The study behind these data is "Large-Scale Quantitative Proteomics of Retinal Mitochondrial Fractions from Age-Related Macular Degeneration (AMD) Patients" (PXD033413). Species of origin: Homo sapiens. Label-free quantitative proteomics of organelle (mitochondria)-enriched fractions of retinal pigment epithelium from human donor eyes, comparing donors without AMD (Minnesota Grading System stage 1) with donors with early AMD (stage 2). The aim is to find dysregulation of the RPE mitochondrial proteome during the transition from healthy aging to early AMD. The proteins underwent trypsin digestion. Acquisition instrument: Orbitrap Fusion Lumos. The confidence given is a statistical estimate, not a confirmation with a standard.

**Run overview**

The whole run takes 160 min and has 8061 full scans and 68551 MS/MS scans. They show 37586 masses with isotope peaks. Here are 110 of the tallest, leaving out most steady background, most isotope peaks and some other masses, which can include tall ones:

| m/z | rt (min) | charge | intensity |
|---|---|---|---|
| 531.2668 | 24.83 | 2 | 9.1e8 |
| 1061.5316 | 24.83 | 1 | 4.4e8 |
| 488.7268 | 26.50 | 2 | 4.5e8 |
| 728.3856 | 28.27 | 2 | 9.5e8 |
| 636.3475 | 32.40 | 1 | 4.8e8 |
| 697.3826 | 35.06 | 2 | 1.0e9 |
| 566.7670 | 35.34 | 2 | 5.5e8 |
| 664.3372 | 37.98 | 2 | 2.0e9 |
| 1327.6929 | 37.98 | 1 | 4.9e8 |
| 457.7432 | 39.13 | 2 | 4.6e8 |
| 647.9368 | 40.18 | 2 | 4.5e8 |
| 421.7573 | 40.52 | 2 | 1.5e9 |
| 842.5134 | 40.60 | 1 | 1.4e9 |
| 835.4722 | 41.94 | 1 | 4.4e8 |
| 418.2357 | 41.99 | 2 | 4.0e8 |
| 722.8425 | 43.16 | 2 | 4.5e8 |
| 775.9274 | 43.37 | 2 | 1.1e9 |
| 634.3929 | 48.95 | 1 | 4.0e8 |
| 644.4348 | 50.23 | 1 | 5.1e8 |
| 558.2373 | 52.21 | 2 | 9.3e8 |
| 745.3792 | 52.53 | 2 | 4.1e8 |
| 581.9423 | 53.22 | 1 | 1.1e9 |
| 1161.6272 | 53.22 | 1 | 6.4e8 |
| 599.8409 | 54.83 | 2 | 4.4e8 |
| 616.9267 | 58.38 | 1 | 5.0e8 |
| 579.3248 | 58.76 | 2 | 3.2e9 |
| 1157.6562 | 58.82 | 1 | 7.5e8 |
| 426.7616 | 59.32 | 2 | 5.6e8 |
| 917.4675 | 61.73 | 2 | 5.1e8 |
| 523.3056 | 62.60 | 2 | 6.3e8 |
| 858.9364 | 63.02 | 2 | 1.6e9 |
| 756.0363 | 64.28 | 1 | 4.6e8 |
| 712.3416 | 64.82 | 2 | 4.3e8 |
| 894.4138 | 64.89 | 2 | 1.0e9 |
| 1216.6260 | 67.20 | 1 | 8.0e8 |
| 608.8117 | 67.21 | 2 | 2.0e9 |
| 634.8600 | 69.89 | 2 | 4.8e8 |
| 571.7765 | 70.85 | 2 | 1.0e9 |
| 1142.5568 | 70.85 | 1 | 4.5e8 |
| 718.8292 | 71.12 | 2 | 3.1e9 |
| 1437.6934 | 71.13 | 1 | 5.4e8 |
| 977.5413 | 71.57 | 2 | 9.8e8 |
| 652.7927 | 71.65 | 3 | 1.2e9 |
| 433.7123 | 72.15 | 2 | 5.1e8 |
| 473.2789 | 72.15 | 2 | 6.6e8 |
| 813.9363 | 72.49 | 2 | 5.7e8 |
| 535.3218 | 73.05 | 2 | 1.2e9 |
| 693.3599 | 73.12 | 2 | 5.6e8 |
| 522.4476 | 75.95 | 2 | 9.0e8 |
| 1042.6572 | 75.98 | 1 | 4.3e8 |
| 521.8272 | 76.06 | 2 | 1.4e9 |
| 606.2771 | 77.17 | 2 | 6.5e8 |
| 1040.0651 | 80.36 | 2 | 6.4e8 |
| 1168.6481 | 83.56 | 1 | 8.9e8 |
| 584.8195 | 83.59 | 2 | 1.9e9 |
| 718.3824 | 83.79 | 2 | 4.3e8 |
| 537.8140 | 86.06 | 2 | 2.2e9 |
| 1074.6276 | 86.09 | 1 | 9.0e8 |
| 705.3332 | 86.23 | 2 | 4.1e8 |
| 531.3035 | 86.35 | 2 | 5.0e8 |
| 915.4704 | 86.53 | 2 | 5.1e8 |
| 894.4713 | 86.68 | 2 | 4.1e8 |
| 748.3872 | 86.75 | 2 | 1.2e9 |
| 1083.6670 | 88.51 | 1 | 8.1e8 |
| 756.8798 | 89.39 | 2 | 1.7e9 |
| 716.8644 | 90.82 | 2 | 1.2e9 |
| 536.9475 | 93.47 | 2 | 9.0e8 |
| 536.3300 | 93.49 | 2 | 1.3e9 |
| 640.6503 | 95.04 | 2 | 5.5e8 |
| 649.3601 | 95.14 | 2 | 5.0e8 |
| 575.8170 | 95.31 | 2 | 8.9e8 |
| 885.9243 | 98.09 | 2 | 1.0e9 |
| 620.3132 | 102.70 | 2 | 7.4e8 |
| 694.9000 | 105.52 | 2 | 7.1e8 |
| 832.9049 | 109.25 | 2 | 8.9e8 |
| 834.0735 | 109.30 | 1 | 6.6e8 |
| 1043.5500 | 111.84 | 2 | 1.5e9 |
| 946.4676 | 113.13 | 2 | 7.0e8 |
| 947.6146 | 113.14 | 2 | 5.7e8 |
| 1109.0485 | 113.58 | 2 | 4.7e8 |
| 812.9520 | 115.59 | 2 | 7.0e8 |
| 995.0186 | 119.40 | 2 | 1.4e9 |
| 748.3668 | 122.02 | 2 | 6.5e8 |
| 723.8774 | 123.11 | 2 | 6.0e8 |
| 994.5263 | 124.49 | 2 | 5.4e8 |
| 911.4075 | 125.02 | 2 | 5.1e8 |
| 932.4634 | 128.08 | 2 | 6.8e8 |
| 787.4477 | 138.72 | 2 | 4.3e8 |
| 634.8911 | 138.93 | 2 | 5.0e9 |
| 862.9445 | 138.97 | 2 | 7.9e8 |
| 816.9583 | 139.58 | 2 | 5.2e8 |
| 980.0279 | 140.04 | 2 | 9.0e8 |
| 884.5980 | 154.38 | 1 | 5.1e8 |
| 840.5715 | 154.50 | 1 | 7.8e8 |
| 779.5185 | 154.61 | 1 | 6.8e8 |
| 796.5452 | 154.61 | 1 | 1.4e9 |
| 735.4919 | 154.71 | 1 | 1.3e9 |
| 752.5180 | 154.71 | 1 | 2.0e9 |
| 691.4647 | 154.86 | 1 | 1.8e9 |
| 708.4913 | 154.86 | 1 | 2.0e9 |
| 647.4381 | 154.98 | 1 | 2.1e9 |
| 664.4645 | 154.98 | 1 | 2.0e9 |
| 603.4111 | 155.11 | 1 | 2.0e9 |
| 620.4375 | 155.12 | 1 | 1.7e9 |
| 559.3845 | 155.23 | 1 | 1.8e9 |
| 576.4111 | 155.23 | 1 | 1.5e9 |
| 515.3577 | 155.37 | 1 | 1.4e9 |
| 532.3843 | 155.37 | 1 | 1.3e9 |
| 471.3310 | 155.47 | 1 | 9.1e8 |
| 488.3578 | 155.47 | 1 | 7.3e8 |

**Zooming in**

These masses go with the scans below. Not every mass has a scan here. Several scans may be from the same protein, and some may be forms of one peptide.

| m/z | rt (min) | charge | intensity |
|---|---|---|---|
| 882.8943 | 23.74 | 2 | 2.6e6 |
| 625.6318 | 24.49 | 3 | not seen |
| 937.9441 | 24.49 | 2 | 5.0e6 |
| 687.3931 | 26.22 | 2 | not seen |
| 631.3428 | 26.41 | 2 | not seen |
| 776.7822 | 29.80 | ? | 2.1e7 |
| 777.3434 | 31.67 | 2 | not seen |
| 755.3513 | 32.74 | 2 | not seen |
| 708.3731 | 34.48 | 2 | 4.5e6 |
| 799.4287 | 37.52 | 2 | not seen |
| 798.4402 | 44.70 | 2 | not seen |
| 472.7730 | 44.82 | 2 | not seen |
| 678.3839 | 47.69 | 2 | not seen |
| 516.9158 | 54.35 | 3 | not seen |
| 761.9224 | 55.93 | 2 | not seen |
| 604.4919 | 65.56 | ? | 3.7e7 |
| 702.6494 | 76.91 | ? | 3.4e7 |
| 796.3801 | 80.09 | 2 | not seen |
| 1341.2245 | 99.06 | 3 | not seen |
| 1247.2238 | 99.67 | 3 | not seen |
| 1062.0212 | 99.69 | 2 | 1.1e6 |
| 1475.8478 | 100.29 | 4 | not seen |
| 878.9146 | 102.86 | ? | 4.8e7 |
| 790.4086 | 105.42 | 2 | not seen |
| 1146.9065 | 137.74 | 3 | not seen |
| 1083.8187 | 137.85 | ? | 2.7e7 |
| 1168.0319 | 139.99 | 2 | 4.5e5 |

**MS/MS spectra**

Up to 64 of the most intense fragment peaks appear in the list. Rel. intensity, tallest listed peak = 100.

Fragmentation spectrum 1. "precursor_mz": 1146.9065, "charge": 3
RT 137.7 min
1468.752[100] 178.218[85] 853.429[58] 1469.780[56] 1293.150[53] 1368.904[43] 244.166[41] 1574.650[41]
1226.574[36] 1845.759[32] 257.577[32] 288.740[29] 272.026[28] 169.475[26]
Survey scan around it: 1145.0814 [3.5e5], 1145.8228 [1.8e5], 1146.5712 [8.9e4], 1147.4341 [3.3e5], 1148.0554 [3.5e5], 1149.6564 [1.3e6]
Rank 1: LGEEDPVLPPVPDGAGEPTVPEGAIWEGSGLQPK with an M+1 precursor (low)
Source protein: Transforming acidic coiled-coil-containing protein 2 (TACC2, O95359), if the peptide is right
Identified fragments: 244.17 (y2), 853.43 (b8), 1293.15 (y26²⁺), 1468.75 (y14)

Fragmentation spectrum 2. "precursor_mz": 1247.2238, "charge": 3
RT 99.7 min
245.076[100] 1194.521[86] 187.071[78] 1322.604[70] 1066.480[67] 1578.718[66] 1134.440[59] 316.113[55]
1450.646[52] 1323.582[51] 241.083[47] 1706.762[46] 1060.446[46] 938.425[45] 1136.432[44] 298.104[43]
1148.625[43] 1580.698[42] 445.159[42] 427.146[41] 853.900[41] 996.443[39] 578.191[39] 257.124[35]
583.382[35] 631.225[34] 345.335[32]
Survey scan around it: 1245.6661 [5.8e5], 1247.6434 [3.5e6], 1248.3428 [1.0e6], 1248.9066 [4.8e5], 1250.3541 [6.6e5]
Rank 1: AAC[Carbamidomethyl]EQLHQQQQQQQEETAAATLLLQGEEEGEED (high)
Source protein: Transcriptional activator protein Pur-alpha (PURA, Q00577)
Identified fragments: 187.07 (internal GE), 245.08 (y2-H2O), 257.12 (internal QQ), 298.10 (internal GEE-H2O), 316.11 (internal GEE), 445.16 (internal GEEE), 578.19 (y5), 853.90 (b14²⁺), 938.43 (b8), 1060.45 (b18-NH3²⁺), 1066.48 (b9), 1134.44 (y10), 1194.52 (b10), 1322.60 (b11), 1450.65 (b12), 1578.72 (b13), 1706.76 (b14)

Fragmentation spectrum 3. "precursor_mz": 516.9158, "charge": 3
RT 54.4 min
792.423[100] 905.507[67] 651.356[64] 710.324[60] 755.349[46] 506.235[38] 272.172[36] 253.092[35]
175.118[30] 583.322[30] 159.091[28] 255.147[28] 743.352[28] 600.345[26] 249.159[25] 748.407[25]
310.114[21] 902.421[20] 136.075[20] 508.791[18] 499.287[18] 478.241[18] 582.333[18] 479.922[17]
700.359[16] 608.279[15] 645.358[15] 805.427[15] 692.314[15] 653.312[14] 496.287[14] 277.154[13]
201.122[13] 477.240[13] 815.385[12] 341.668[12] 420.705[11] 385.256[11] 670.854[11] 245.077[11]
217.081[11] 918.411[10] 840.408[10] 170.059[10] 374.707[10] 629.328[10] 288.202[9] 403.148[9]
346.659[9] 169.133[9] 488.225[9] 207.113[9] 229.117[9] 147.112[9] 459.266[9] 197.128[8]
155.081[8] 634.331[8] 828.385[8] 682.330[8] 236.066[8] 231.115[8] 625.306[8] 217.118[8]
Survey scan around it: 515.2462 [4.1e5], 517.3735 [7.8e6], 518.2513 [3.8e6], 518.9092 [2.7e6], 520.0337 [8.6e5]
Rank 1: unknown

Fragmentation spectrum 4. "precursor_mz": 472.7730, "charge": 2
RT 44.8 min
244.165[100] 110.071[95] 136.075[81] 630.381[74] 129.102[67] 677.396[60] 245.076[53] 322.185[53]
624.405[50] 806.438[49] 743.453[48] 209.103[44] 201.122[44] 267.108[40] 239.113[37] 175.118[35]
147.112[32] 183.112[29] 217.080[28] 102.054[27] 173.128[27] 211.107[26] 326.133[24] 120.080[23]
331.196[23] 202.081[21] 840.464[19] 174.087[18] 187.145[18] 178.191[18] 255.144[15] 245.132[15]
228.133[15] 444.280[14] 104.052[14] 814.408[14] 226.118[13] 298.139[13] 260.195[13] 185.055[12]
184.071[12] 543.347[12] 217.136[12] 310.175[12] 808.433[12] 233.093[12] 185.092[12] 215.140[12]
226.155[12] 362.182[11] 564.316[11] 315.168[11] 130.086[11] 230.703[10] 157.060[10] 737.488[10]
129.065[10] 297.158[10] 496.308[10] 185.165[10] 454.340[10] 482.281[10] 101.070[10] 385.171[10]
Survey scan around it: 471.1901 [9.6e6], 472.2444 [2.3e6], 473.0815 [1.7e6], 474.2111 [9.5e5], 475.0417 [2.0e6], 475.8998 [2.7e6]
Rank 1: NSLSVLSPK (very high)
Source protein: Volume-regulated anion channel subunit LRRC8C (LRRC8C, Q8TDW0)
Identified fragments: 129.10 (y1-H2O), 130.09 (y1-NH3), 147.11 (y1), 174.09 (a2), 184.07 (b2-H2O), 185.06 (b2-NH3), 202.08 (b2), 226.16 (y2-H2O), 244.17 (y2), 297.16 (b3-H2O), 298.14 (b3-NH3), 315.17 (b3), 331.20 (y3), 385.17 (b4-NH3), 444.28 (y4), 543.35 (y5), 630.38 (y6)

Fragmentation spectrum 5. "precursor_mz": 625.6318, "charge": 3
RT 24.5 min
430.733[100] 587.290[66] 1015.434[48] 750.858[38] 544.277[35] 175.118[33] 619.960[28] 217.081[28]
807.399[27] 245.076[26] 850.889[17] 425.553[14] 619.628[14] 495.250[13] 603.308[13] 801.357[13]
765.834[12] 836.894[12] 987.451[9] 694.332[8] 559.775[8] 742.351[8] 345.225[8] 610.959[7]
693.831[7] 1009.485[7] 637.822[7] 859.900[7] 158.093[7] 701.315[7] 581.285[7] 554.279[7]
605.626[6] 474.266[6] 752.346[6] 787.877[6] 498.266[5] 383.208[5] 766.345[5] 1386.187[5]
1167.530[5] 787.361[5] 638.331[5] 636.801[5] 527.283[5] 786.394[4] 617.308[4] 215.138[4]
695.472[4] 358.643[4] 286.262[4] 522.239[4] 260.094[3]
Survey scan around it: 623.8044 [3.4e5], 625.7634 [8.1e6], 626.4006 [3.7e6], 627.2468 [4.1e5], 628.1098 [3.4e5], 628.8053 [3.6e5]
Rank 1: DELNEREETREEAVR (very high)
Source protein: Retinaldehyde-binding protein 1 (RLBP1, P12271)
Identified fragments: 158.09 (y1-NH3), 175.12 (y1), 217.08 (a2), 245.08 (b2), 345.23 (y3), 430.73 (y7²⁺), 474.27 (y4), 495.25 (y8²⁺), 544.28 (y13³⁺), 559.78 (y9²⁺), 587.29 (y14³⁺), 603.31 (y5), 619.63 (precursor-H2O³⁺), 619.96 (precursor-NH3³⁺), 636.80 (b10²⁺), 637.82 (y10²⁺), 693.83 (y11-NH3²⁺), 694.33 (y11-NH3²⁺ isotope), 701.32 (b11²⁺), 750.86 (y12-NH3²⁺), 765.83 (b12²⁺), 801.36 (b13²⁺), 807.40 (y13-NH3²⁺), 850.89 (b14²⁺), 1015.43 (b8)

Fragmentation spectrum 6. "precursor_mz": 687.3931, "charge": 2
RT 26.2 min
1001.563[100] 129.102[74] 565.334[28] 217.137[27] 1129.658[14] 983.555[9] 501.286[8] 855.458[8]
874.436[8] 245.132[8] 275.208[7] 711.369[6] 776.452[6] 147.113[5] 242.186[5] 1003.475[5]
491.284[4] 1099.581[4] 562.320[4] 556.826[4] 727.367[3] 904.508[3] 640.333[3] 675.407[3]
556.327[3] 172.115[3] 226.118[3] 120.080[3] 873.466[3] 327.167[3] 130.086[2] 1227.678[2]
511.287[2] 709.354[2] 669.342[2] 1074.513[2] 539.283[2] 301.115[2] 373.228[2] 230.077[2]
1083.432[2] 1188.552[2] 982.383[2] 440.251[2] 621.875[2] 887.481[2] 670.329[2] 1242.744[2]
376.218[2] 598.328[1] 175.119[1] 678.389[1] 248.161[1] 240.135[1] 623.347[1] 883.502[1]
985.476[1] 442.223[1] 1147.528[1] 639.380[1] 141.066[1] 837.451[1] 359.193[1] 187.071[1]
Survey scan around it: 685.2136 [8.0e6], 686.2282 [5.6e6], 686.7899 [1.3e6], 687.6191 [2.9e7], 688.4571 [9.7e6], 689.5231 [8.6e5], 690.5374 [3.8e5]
Rank 1: MIKPQTLASEKK (very high)
Source protein: Peroxiredoxin-like 2A (PRXL2A, Q9BRX8)
Identified fragments: 129.10 (y1-H2O), 130.09 (y1-NH3), 147.11 (y1), 217.14 (a2), 226.12 (internal PQ), 242.19 (internal IK), 245.13 (b2), 275.21 (y2), 327.17 (internal PQT), 373.23 (b3), 440.25 (internal PQTL), 491.28 (y4), 501.29 (y9²⁺), 511.29 (internal PQTLA), 556.33 (y10-H2O²⁺), 556.83 (y10-H2O²⁺ isotope), 562.32 (y5), 565.33 (y10²⁺), 621.88 (y11²⁺), 675.41 (y6), 678.39 (precursor-H2O²⁺), 776.45 (y7), 883.50 (b8), 887.48 (y8-NH3), 904.51 (y8), 983.56 (y9-H2O), 1001.56 (y9), 1099.58 (b10), 1129.66 (y10), 1227.68 (b11), 1242.74 (y11)
Another precursor seems to contribute: ADGGAEYATYQTK/2 at m/z 687.81, with 187.07 (b2), 248.16 (y2), 301.12 (b4), 376.22 (y3), 539.28 (y4), 640.33 (y5), 711.37 (y6), 874.44 (y7), 1003.48 (y8), 1074.51 (y9), 1188.55 (y11)

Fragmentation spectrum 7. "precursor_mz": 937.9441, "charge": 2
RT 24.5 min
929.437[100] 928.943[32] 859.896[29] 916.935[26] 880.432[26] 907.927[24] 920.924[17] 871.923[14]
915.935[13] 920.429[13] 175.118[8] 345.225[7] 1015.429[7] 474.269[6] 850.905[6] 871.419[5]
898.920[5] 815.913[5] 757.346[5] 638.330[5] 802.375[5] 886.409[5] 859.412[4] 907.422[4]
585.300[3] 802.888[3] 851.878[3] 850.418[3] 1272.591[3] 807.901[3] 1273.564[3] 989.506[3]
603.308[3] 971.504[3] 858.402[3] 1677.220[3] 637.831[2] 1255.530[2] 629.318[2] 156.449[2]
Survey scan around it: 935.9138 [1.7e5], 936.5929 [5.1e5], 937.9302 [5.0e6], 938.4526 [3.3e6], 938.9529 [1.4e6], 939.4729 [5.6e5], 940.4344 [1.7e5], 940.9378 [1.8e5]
Same neutral mass as scan 5, in a different charge state and at about the same time. The peaks in common include that scan's b8, b14²⁺, y1, y3, y4, y5 and y10²⁺.
Rank 1: DELNEREETREEAVR (very high)
Source protein: Retinaldehyde-binding protein 1 (RLBP1, P12271)
Identified fragments: 175.12 (y1), 345.23 (y3), 474.27 (y4), 585.30 (y5-H2O), 603.31 (y5), 629.32 (y10-NH3²⁺), 637.83 (y10²⁺), 757.35 (b6), 815.91 (y13²⁺), 850.91 (b14²⁺), 871.42 (y14-H2O²⁺), 871.92 (y14-NH3²⁺), 880.43 (y14²⁺), 928.94 (precursor-H2O²⁺), 929.44 (precursor-NH3²⁺), 971.50 (y8-H2O), 989.51 (y8), 1015.43 (b8), 1255.53 (b10-NH3), 1272.59 (b10)

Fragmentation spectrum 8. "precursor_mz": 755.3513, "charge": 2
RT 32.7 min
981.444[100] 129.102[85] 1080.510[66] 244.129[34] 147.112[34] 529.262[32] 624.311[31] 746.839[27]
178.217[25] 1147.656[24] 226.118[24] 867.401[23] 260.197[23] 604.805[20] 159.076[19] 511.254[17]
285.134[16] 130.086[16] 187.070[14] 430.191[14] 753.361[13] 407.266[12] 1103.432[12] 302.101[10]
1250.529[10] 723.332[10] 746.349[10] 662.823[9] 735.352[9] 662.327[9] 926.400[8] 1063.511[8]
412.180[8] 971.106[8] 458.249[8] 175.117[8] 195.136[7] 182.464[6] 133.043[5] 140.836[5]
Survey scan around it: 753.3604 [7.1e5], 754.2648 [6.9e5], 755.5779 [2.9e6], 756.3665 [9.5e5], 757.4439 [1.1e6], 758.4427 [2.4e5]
Rank 1: DADKVNNEGC[Carbamidomethyl]FIK (very high)
Source protein: Tetraspanin-6 (TSPAN6, O43657)
Identified fragments: 129.10 (y1-H2O), 130.09 (y1-NH3), 133.04 (immonium C(cam)), 147.11 (y1), 159.08 (a2), 187.07 (b2), 244.13 (internal DK), 260.20 (y2), 302.10 (b3), 407.27 (y3), 412.18 (b4-H2O), 430.19 (b4), 511.25 (b5-H2O), 529.26 (b5), 604.81 (y10²⁺), 624.31 (y5), 662.33 (y11²⁺), 662.82 (y11²⁺ isotope), 735.35 (y6-H2O), 746.35 (precursor-H2O²⁺), 746.84 (precursor-NH3²⁺), 753.36 (y6), 867.40 (y7), 981.44 (y8), 1080.51 (y9), 1103.43 (b10)

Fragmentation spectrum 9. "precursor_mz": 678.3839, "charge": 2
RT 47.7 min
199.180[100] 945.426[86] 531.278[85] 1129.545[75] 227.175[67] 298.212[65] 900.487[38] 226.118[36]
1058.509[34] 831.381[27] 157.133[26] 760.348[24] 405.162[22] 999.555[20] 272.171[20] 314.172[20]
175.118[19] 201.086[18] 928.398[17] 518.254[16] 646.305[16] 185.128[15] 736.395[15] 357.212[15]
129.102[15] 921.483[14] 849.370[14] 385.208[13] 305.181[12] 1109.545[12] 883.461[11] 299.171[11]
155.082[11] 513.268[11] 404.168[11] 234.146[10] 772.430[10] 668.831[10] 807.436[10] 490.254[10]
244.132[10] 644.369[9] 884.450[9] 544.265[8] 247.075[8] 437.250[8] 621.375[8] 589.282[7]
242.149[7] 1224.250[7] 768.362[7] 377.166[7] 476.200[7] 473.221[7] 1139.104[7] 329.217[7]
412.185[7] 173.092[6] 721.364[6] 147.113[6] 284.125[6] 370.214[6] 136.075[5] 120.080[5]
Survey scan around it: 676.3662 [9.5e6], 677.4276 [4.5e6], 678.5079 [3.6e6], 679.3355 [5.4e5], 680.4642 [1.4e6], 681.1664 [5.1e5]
Rank 1: ATALVQQVQQAAK (very high)
Source protein: Zinc finger FYVE domain-containing protein 26 (ZFYVE26, Q68DK2)
Identified fragments: 129.10 (y1-H2O), 147.11 (y1), 155.08 (b2-H2O), 173.09 (b2), 226.12 (b3-H2O), 244.13 (b3), 329.22 (a4), 357.21 (b4), 644.37 (y6), 772.43 (y7), 883.46 (y8-NH3), 900.49 (y8), 999.56 (y9)
Another precursor seems to contribute: LIAINANDPEASK/2 at m/z 678.36, with 227.18 (b2), 234.15 (y2), 298.21 (b3), 305.18 (y3), 531.28 (y5), 646.31 (y6), 760.35 (y7), 831.38 (y8), 945.43 (y9), 1058.51 (y10), 1129.55 (y11)

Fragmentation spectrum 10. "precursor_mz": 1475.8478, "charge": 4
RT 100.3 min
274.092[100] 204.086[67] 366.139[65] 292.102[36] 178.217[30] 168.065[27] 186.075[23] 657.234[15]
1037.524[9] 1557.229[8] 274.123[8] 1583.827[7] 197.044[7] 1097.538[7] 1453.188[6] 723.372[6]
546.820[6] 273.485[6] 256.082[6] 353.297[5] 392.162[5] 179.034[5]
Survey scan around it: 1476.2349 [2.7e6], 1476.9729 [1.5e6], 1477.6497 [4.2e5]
Rank 1: unassigned

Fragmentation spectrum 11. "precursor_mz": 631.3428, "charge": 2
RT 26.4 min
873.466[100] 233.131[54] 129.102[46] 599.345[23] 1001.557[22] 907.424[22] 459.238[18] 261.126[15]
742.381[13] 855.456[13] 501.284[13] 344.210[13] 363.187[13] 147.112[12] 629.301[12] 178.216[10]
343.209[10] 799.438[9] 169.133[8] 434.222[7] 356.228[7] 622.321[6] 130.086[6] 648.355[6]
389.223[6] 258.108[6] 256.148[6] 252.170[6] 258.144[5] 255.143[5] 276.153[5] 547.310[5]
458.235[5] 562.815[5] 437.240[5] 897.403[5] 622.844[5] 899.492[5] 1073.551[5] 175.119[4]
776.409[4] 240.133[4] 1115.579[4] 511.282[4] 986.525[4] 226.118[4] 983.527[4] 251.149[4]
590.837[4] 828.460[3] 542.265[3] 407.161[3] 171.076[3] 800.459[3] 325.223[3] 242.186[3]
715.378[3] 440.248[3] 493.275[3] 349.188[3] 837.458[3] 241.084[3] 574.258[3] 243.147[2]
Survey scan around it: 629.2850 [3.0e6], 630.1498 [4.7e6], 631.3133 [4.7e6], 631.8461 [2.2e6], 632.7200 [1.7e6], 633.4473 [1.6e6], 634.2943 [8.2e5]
Relative to scan 6, this peptide measures about 112.10 Da lighter. The peaks in common include that scan's y1. Moved by the same mass: scan 6's b3 to 261.13 (b2 here), b11 to 1115.58 (b10 here).
Rank 1: M[Oxidation]IKPQTLASEK (very high)
Source protein: Peroxiredoxin-like 2A (PRXL2A, Q9BRX8)
Identified fragments: 129.10 (y1-H2O), 130.09 (y1-NH3), 147.11 (y1), 226.12 (internal PQ), 233.13 (a2), 242.19 (internal IK), 258.14 (y2-H2O), 261.13 (b2), 276.15 (y2), 325.22 (b3-CH4SO), 349.19 (b6-H2O²⁺), 363.19 (y3), 389.22 (b3), 434.22 (y4), 437.24 (y8²⁺), 440.25 (internal PQTL), 501.28 (y9²⁺), 511.28 (internal PQTLA), 547.31 (y5), 599.35 (precursor-CH4SO²⁺), 648.36 (y6), 715.38 (b6), 776.41 (y7), 828.46 (b7), 855.46 (y8-H2O), 873.47 (y8), 899.49 (b8), 986.53 (b9), 1001.56 (y9), 1115.58 (b10)

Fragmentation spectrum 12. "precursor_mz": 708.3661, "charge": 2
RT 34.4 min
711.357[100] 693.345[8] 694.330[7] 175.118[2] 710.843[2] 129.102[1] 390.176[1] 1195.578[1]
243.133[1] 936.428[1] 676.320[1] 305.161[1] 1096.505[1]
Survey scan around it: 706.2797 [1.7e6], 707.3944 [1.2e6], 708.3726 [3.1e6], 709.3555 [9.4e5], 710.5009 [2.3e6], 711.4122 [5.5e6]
Rank 1: not identified

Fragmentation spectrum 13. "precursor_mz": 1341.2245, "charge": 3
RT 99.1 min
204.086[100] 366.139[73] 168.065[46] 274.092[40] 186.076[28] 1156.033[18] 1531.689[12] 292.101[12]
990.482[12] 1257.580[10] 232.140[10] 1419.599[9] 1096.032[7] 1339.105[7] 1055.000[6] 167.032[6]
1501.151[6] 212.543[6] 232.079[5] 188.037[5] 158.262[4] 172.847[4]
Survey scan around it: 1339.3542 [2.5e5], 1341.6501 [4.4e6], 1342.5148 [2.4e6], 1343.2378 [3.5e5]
Rank 1: no confident match

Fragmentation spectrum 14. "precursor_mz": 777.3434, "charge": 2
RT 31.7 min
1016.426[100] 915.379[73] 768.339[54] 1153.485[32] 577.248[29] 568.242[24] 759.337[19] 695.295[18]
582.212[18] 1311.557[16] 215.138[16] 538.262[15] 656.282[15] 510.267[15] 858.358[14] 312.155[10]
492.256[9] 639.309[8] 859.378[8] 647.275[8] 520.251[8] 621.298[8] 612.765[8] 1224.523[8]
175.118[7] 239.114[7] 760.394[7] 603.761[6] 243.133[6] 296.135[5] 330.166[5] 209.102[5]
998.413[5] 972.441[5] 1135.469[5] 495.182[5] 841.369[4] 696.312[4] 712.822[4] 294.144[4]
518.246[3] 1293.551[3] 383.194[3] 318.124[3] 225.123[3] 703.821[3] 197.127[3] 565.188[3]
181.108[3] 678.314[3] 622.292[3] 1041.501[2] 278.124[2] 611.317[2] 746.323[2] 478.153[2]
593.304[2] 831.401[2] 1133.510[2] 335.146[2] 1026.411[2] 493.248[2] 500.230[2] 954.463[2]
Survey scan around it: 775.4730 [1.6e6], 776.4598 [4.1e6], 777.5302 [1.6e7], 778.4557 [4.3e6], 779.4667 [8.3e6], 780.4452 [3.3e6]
Rank 1: ELSAHTGYLSC[Carbamidomethyl]C[Carbamidomethyl]R (very high)
Source protein: Guanine nucleotide-binding protein G(I)/G(S)/G(T) subunit beta-3 (GNB3, P16520)
Identified fragments: 175.12 (y1), 181.11 (internal AH-CO), 209.10 (internal AH), 215.14 (a2), 225.12 (b2-H2O), 239.11 (internal HT), 243.13 (b2), 278.12 (internal SAH-H2O), 296.14 (internal SAH), 312.16 (b3-H2O), 318.12 (y2-NH3), 330.17 (b3), 335.15 (y2), 383.19 (b4-H2O), 478.15 (y3-NH3), 495.18 (y3), 510.27 (a5), 520.25 (b5-H2O), 538.26 (b5), 565.19 (y4-NH3), 568.24 (y9-H2O²⁺), 577.25 (y9²⁺), 582.21 (y4), 603.76 (y10-H2O²⁺), 611.32 (a6), 612.77 (y10²⁺), 621.30 (b6-H2O), 639.31 (b6), 647.28 (y11-H2O²⁺), 656.28 (y11²⁺), 678.31 (b7-H2O), 695.30 (y5), 703.82 (y12-H2O²⁺), 712.82 (y12²⁺), 768.34 (precursor-H2O²⁺), 858.36 (y6), 915.38 (y7), 954.46 (b9-H2O), 998.41 (y8-H2O), 1016.43 (y8), 1041.50 (b10-H2O), 1135.47 (y9-H2O), 1153.49 (y9), 1224.52 (y10), 1293.55 (y11-H2O), 1311.56 (y11)

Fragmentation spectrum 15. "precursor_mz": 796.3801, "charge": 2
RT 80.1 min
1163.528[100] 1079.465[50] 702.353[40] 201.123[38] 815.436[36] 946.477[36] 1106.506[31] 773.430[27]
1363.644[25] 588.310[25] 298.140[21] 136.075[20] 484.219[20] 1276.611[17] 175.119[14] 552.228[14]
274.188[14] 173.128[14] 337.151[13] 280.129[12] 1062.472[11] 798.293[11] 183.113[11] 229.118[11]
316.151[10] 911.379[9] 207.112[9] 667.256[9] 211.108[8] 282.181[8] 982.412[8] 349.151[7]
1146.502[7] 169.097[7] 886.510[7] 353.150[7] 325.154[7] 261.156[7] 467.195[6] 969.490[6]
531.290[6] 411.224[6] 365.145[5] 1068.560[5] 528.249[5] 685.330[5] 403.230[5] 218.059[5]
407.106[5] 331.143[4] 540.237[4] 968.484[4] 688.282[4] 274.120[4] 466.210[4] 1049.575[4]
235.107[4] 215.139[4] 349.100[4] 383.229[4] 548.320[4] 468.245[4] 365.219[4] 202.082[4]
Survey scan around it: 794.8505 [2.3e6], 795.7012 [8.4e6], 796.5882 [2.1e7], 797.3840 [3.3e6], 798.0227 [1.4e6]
Rank 1: EVSLGC[Carbamidomethyl]MLNGQEVR (very high)
Source protein: Beta-2-syntrophin (SNTB2, Q13425)
Identified fragments: 175.12 (y1), 201.12 (a2), 211.11 (b2-H2O), 218.06 (internal GC[Carbamidomethyl]), 229.12 (b2), 274.19 (y2), 298.14 (b3-H2O), 316.15 (b3), 331.14 (internal LGC[Carbamidomethyl]), 349.10 (internal GC[Carbamidomethyl]M), 403.23 (y3), 411.22 (b4-H2O), 468.25 (b5-H2O), 531.29 (y4), 588.31 (y5), 685.33 (y6-NH3), 702.35 (y6), 815.44 (y7), 946.48 (y8), 1106.51 (y9), 1146.50 (y10-NH3), 1163.53 (y10), 1276.61 (y11), 1363.64 (y12)
Another precursor seems to contribute: FSGGYPALMDC[Carbamidomethyl]MNK/2 at m/z 795.84, with 235.11 (b2), 261.16 (y2), 349.15 (b4), 552.23 (y4), 667.26 (y5), 798.29 (y6), 911.38 (y7), 982.41 (y8), 1079.47 (y9)

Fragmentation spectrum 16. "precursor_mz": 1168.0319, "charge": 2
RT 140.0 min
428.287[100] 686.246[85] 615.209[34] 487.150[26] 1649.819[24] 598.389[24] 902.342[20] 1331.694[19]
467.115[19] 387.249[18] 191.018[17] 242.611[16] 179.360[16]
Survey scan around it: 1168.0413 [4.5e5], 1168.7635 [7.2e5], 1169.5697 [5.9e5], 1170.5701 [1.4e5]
Rank 1: [Gln->pyro-Glu]-QDMEQAMTSSEMANSLGLPALK (low)
Source protein: ADP-ribosylation factor-like protein 1 (ARL1, P40616), if the peptide is right
Identified fragments: 428.29 (y4), 487.15 (b4), 598.39 (y6), 615.21 (b5), 686.25 (b6), 1649.82 (y16)

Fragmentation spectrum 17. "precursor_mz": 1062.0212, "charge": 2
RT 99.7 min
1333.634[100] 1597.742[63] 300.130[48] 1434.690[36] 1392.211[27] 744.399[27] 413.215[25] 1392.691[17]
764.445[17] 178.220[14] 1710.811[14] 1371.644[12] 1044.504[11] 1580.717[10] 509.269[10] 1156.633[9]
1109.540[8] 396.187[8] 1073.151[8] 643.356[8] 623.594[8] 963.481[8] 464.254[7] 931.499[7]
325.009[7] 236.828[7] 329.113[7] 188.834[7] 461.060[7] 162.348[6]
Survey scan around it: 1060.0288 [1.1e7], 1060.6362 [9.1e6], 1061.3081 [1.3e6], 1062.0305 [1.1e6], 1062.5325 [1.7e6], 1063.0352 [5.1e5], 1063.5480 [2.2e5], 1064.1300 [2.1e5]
Rank 1: NGQLIYTPFTEDTPSVGQR (high)
Source protein: Presenilin-2 (PSEN2, P49810)
Identified fragments: 300.13 (b3), 396.19 (b4-NH3), 413.22 (b4), 509.27 (b5-NH3), 643.36 (y6), 744.40 (y7), 1333.63 (y12), 1434.69 (y13), 1580.72 (y14-NH3), 1597.74 (y14), 1710.81 (y15)

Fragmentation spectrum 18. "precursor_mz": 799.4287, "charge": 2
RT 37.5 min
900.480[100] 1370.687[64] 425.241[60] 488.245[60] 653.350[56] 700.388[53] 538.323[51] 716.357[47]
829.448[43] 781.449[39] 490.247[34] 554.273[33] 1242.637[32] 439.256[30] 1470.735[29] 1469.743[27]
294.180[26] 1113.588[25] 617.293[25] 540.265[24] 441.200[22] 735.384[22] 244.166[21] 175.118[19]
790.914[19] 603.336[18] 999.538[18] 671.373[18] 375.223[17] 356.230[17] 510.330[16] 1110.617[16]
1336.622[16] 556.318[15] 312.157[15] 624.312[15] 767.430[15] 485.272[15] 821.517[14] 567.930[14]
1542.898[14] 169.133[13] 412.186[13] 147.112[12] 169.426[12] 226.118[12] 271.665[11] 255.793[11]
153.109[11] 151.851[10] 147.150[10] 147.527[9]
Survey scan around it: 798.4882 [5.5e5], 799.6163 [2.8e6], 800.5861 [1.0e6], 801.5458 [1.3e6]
Rank 1: KVGAENVAIVEPSER (very high)
Source protein: Sulfide:quinone oxidoreductase, mitochondrial (SQOR, Q9Y6N5)
Identified fragments: 175.12 (y1), 356.23 (b4), 439.26 (internal IVEP), 485.27 (b5), 488.25 (y4), 617.29 (y5), 716.36 (y6), 735.38 (y14²⁺), 790.91 (precursor-NH3²⁺), 829.45 (y7), 900.48 (y8), 999.54 (y9), 1110.62 (b11), 1113.59 (y10), 1242.64 (y11), 1370.69 (y13), 1469.74 (y14), 1470.74 (y14 isotope)

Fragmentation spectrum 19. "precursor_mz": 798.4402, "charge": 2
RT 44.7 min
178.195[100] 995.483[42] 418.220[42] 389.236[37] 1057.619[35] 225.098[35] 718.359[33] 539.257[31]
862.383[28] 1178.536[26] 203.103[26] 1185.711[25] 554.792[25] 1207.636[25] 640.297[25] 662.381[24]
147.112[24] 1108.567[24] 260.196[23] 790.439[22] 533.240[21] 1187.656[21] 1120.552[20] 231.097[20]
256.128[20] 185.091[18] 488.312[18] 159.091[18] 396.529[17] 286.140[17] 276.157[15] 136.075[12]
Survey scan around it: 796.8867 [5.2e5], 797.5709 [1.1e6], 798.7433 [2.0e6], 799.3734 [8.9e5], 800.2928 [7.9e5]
Rank 1: SVSHQTVQQLVLEK (very high)
Source protein: Transforming acidic coiled-coil-containing protein 2 (TACC2, O95359)
Identified fragments: 147.11 (y1), 256.13 (b3-H2O), 276.16 (y2), 389.24 (y3), 488.31 (y4), 539.26 (b5), 554.79 (b10²⁺), 640.30 (b6), 995.48 (b9), 1057.62 (y9), 1108.57 (b10), 1207.64 (b11)

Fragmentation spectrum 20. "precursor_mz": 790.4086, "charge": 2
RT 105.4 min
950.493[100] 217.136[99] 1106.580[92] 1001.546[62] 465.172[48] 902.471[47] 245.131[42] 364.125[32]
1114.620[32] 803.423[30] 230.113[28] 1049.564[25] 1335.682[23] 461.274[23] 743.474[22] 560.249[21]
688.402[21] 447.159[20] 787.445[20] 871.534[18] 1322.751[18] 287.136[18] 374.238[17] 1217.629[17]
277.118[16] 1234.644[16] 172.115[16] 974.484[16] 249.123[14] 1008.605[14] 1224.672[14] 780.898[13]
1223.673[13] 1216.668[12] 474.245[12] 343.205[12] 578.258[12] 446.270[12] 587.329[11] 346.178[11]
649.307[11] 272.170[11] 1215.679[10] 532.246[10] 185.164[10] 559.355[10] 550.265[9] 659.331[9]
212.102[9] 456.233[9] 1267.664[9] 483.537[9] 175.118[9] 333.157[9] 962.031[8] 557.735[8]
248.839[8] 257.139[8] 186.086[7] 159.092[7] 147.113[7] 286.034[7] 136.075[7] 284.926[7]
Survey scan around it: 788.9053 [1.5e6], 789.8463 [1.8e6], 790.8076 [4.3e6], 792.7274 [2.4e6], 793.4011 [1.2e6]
Rank 1: MLTQGVFDNLSNLK (very high)
Source protein: Leucine-rich repeat transmembrane protein FLRT2 (FLRT2, O43155)
Identified fragments: 147.11 (y1), 186.09 (internal QG), 212.10 (internal TQ-H2O), 217.14 (a2), 230.11 (internal TQ), 245.13 (b2), 287.14 (internal TQG), 346.18 (b3), 374.24 (y3), 456.23 (b4-H2O), 461.27 (y4), 474.25 (b4), 659.33 (y12-H2O²⁺), 688.40 (y6), 803.42 (y7), 950.49 (y8), 1049.56 (y9), 1106.58 (y10), 1217.63 (y11-NH3), 1234.64 (y11), 1335.68 (y12)

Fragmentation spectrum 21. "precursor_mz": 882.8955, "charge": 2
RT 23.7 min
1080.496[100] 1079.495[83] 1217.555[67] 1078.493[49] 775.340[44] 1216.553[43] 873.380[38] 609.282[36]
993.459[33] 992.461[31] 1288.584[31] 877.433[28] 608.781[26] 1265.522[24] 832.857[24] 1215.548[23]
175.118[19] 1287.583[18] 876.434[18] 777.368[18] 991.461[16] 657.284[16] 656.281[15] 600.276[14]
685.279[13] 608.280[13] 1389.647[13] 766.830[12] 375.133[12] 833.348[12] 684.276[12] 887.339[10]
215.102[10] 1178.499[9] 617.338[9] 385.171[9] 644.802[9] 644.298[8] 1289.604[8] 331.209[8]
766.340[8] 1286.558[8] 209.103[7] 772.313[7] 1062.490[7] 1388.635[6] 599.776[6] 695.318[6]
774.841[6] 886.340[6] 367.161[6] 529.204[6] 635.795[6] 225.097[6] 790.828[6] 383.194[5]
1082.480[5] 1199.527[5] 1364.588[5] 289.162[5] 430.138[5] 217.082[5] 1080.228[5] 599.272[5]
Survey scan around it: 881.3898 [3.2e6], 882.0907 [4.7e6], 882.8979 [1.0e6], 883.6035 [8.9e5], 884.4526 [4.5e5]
Rank 1: ALSEVSGEDSEEKDNR (high)
Source protein: Volume-regulated anion channel subunit LRRC8C (LRRC8C, Q8TDW0)
Identified fragments: 175.12 (y1), 289.16 (y2), 383.19 (b4-H2O), 644.30 (y5-NH3), 790.83 (y14²⁺), 1178.50 (y10), 1265.52 (y11), 1364.59 (y12)

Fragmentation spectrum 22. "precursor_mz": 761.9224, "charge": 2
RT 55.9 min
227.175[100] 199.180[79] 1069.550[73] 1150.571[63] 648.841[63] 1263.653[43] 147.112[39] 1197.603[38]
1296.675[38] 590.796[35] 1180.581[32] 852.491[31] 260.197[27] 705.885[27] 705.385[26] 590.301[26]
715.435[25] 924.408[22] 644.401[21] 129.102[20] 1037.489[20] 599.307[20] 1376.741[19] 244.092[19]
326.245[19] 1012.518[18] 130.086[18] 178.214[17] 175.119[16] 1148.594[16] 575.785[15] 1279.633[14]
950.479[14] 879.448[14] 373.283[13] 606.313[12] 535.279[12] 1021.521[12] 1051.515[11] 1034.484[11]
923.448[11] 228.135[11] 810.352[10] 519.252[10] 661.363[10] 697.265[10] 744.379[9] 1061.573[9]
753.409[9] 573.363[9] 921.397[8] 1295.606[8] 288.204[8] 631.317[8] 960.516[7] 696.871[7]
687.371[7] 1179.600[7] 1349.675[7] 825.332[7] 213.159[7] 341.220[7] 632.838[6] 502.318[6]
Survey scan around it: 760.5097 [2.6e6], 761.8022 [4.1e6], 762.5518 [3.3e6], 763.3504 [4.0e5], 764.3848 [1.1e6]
Rank 1: ILVQGC[Carbamidomethyl]HAAAELIK (very high)
Source protein: Beta-2-syntrophin (SNTB2, Q13425)
Identified fragments: 129.10 (y1-H2O), 130.09 (y1-NH3), 147.11 (y1), 199.18 (a2), 213.16 (internal LV), 227.18 (b2), 228.14 (internal VQ), 260.20 (y2), 326.25 (b3), 341.22 (internal LVQ), 373.28 (y3), 502.32 (y4), 535.28 (y10²⁺), 573.36 (y5), 575.79 (b11²⁺), 590.30 (y11-H2O²⁺), 590.80 (y11-NH3²⁺), 599.31 (y11²⁺), 644.40 (y6), 648.84 (y12²⁺), 696.87 (y13-NH3²⁺), 705.39 (y13²⁺), 705.89 (y13²⁺ isotope), 715.44 (y7), 753.41 (precursor-NH3²⁺), 852.49 (y8), 879.45 (b8), 950.48 (b9), 1012.52 (y9), 1021.52 (b10), 1069.55 (y10), 1150.57 (b11), 1179.60 (y11-H2O), 1180.58 (y11-NH3), 1197.60 (y11), 1263.65 (b12), 1279.63 (y12-NH3), 1296.68 (y12), 1376.74 (b13)

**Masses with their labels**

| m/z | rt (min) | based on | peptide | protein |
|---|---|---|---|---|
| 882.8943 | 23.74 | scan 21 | ALSEVSGEDSEEKDNR | LRRC8C |
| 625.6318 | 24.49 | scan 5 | DELNEREETREEAVR | RLBP1 |
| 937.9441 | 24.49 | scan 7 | DELNEREETREEAVR | RLBP1 |
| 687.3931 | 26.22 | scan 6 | MIKPQTLASEKK | PRXL2A |
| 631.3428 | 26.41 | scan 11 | M[Oxidation]IKPQTLASEK | PRXL2A |
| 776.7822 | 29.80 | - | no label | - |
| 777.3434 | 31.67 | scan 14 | ELSAHTGYLSC[Carbamidomethyl]C[Carbamidomethyl]R | GNB3 |
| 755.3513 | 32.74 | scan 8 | DADKVNNEGC[Carbamidomethyl]FIK | TSPAN6 |
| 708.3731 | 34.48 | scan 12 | no label | - |
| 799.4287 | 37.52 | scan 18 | KVGAENVAIVEPSER | SQOR |
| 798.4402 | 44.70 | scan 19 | SVSHQTVQQLVLEK | TACC2 |
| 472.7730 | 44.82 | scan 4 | NSLSVLSPK | LRRC8C |
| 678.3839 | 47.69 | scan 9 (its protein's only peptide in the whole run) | ATALVQQVQQAAK | ZFYVE26 (rests on one peptide) |
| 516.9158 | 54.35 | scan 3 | no label | - |
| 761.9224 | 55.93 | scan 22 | ILVQGC[Carbamidomethyl]HAAAELIK | SNTB2 |
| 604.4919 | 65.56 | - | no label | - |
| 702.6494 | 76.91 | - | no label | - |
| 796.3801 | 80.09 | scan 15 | EVSLGC[Carbamidomethyl]MLNGQEVR | SNTB2 |
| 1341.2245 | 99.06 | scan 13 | no label | - |
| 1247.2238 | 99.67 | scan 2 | AAC[Carbamidomethyl]EQLHQQQQQQQEETAAATLLLQGEEEGEED | PURA |
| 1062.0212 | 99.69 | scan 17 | NGQLIYTPFTEDTPSVGQR | PSEN2 |
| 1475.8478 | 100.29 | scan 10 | no label | - |
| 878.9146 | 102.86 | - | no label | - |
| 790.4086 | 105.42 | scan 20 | MLTQGVFDNLSNLK | FLRT2 |
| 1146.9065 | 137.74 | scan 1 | LGEEDPVLPPVPDGAGEPTVPEGAIWEGSGLQPK with an M+1 precursor (uncertain) | TACC2, if the peptide is right |
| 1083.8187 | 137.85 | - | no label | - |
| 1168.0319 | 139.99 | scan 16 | [Gln->pyro-Glu]-QDMEQAMTSSEMANSLGLPALK (uncertain) | ARL1, if the peptide is right |

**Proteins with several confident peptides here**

- Scans 4 and 21: 2 peptides of Volume-regulated anion channel subunit LRRC8C (LRRC8C, Q8TDW0). These scans cover residues 174-189 and 739-747 of its 803 residues.
- Scans 6 and 11: 2 peptides of Peroxiredoxin-like 2A (PRXL2A, Q9BRX8). These scans cover residues 218-229 of its 229 residues.
- Scans 15 and 22: 2 peptides of Beta-2-syntrophin (SNTB2, Q13425). These scans cover residues 431-458 of its 540 residues.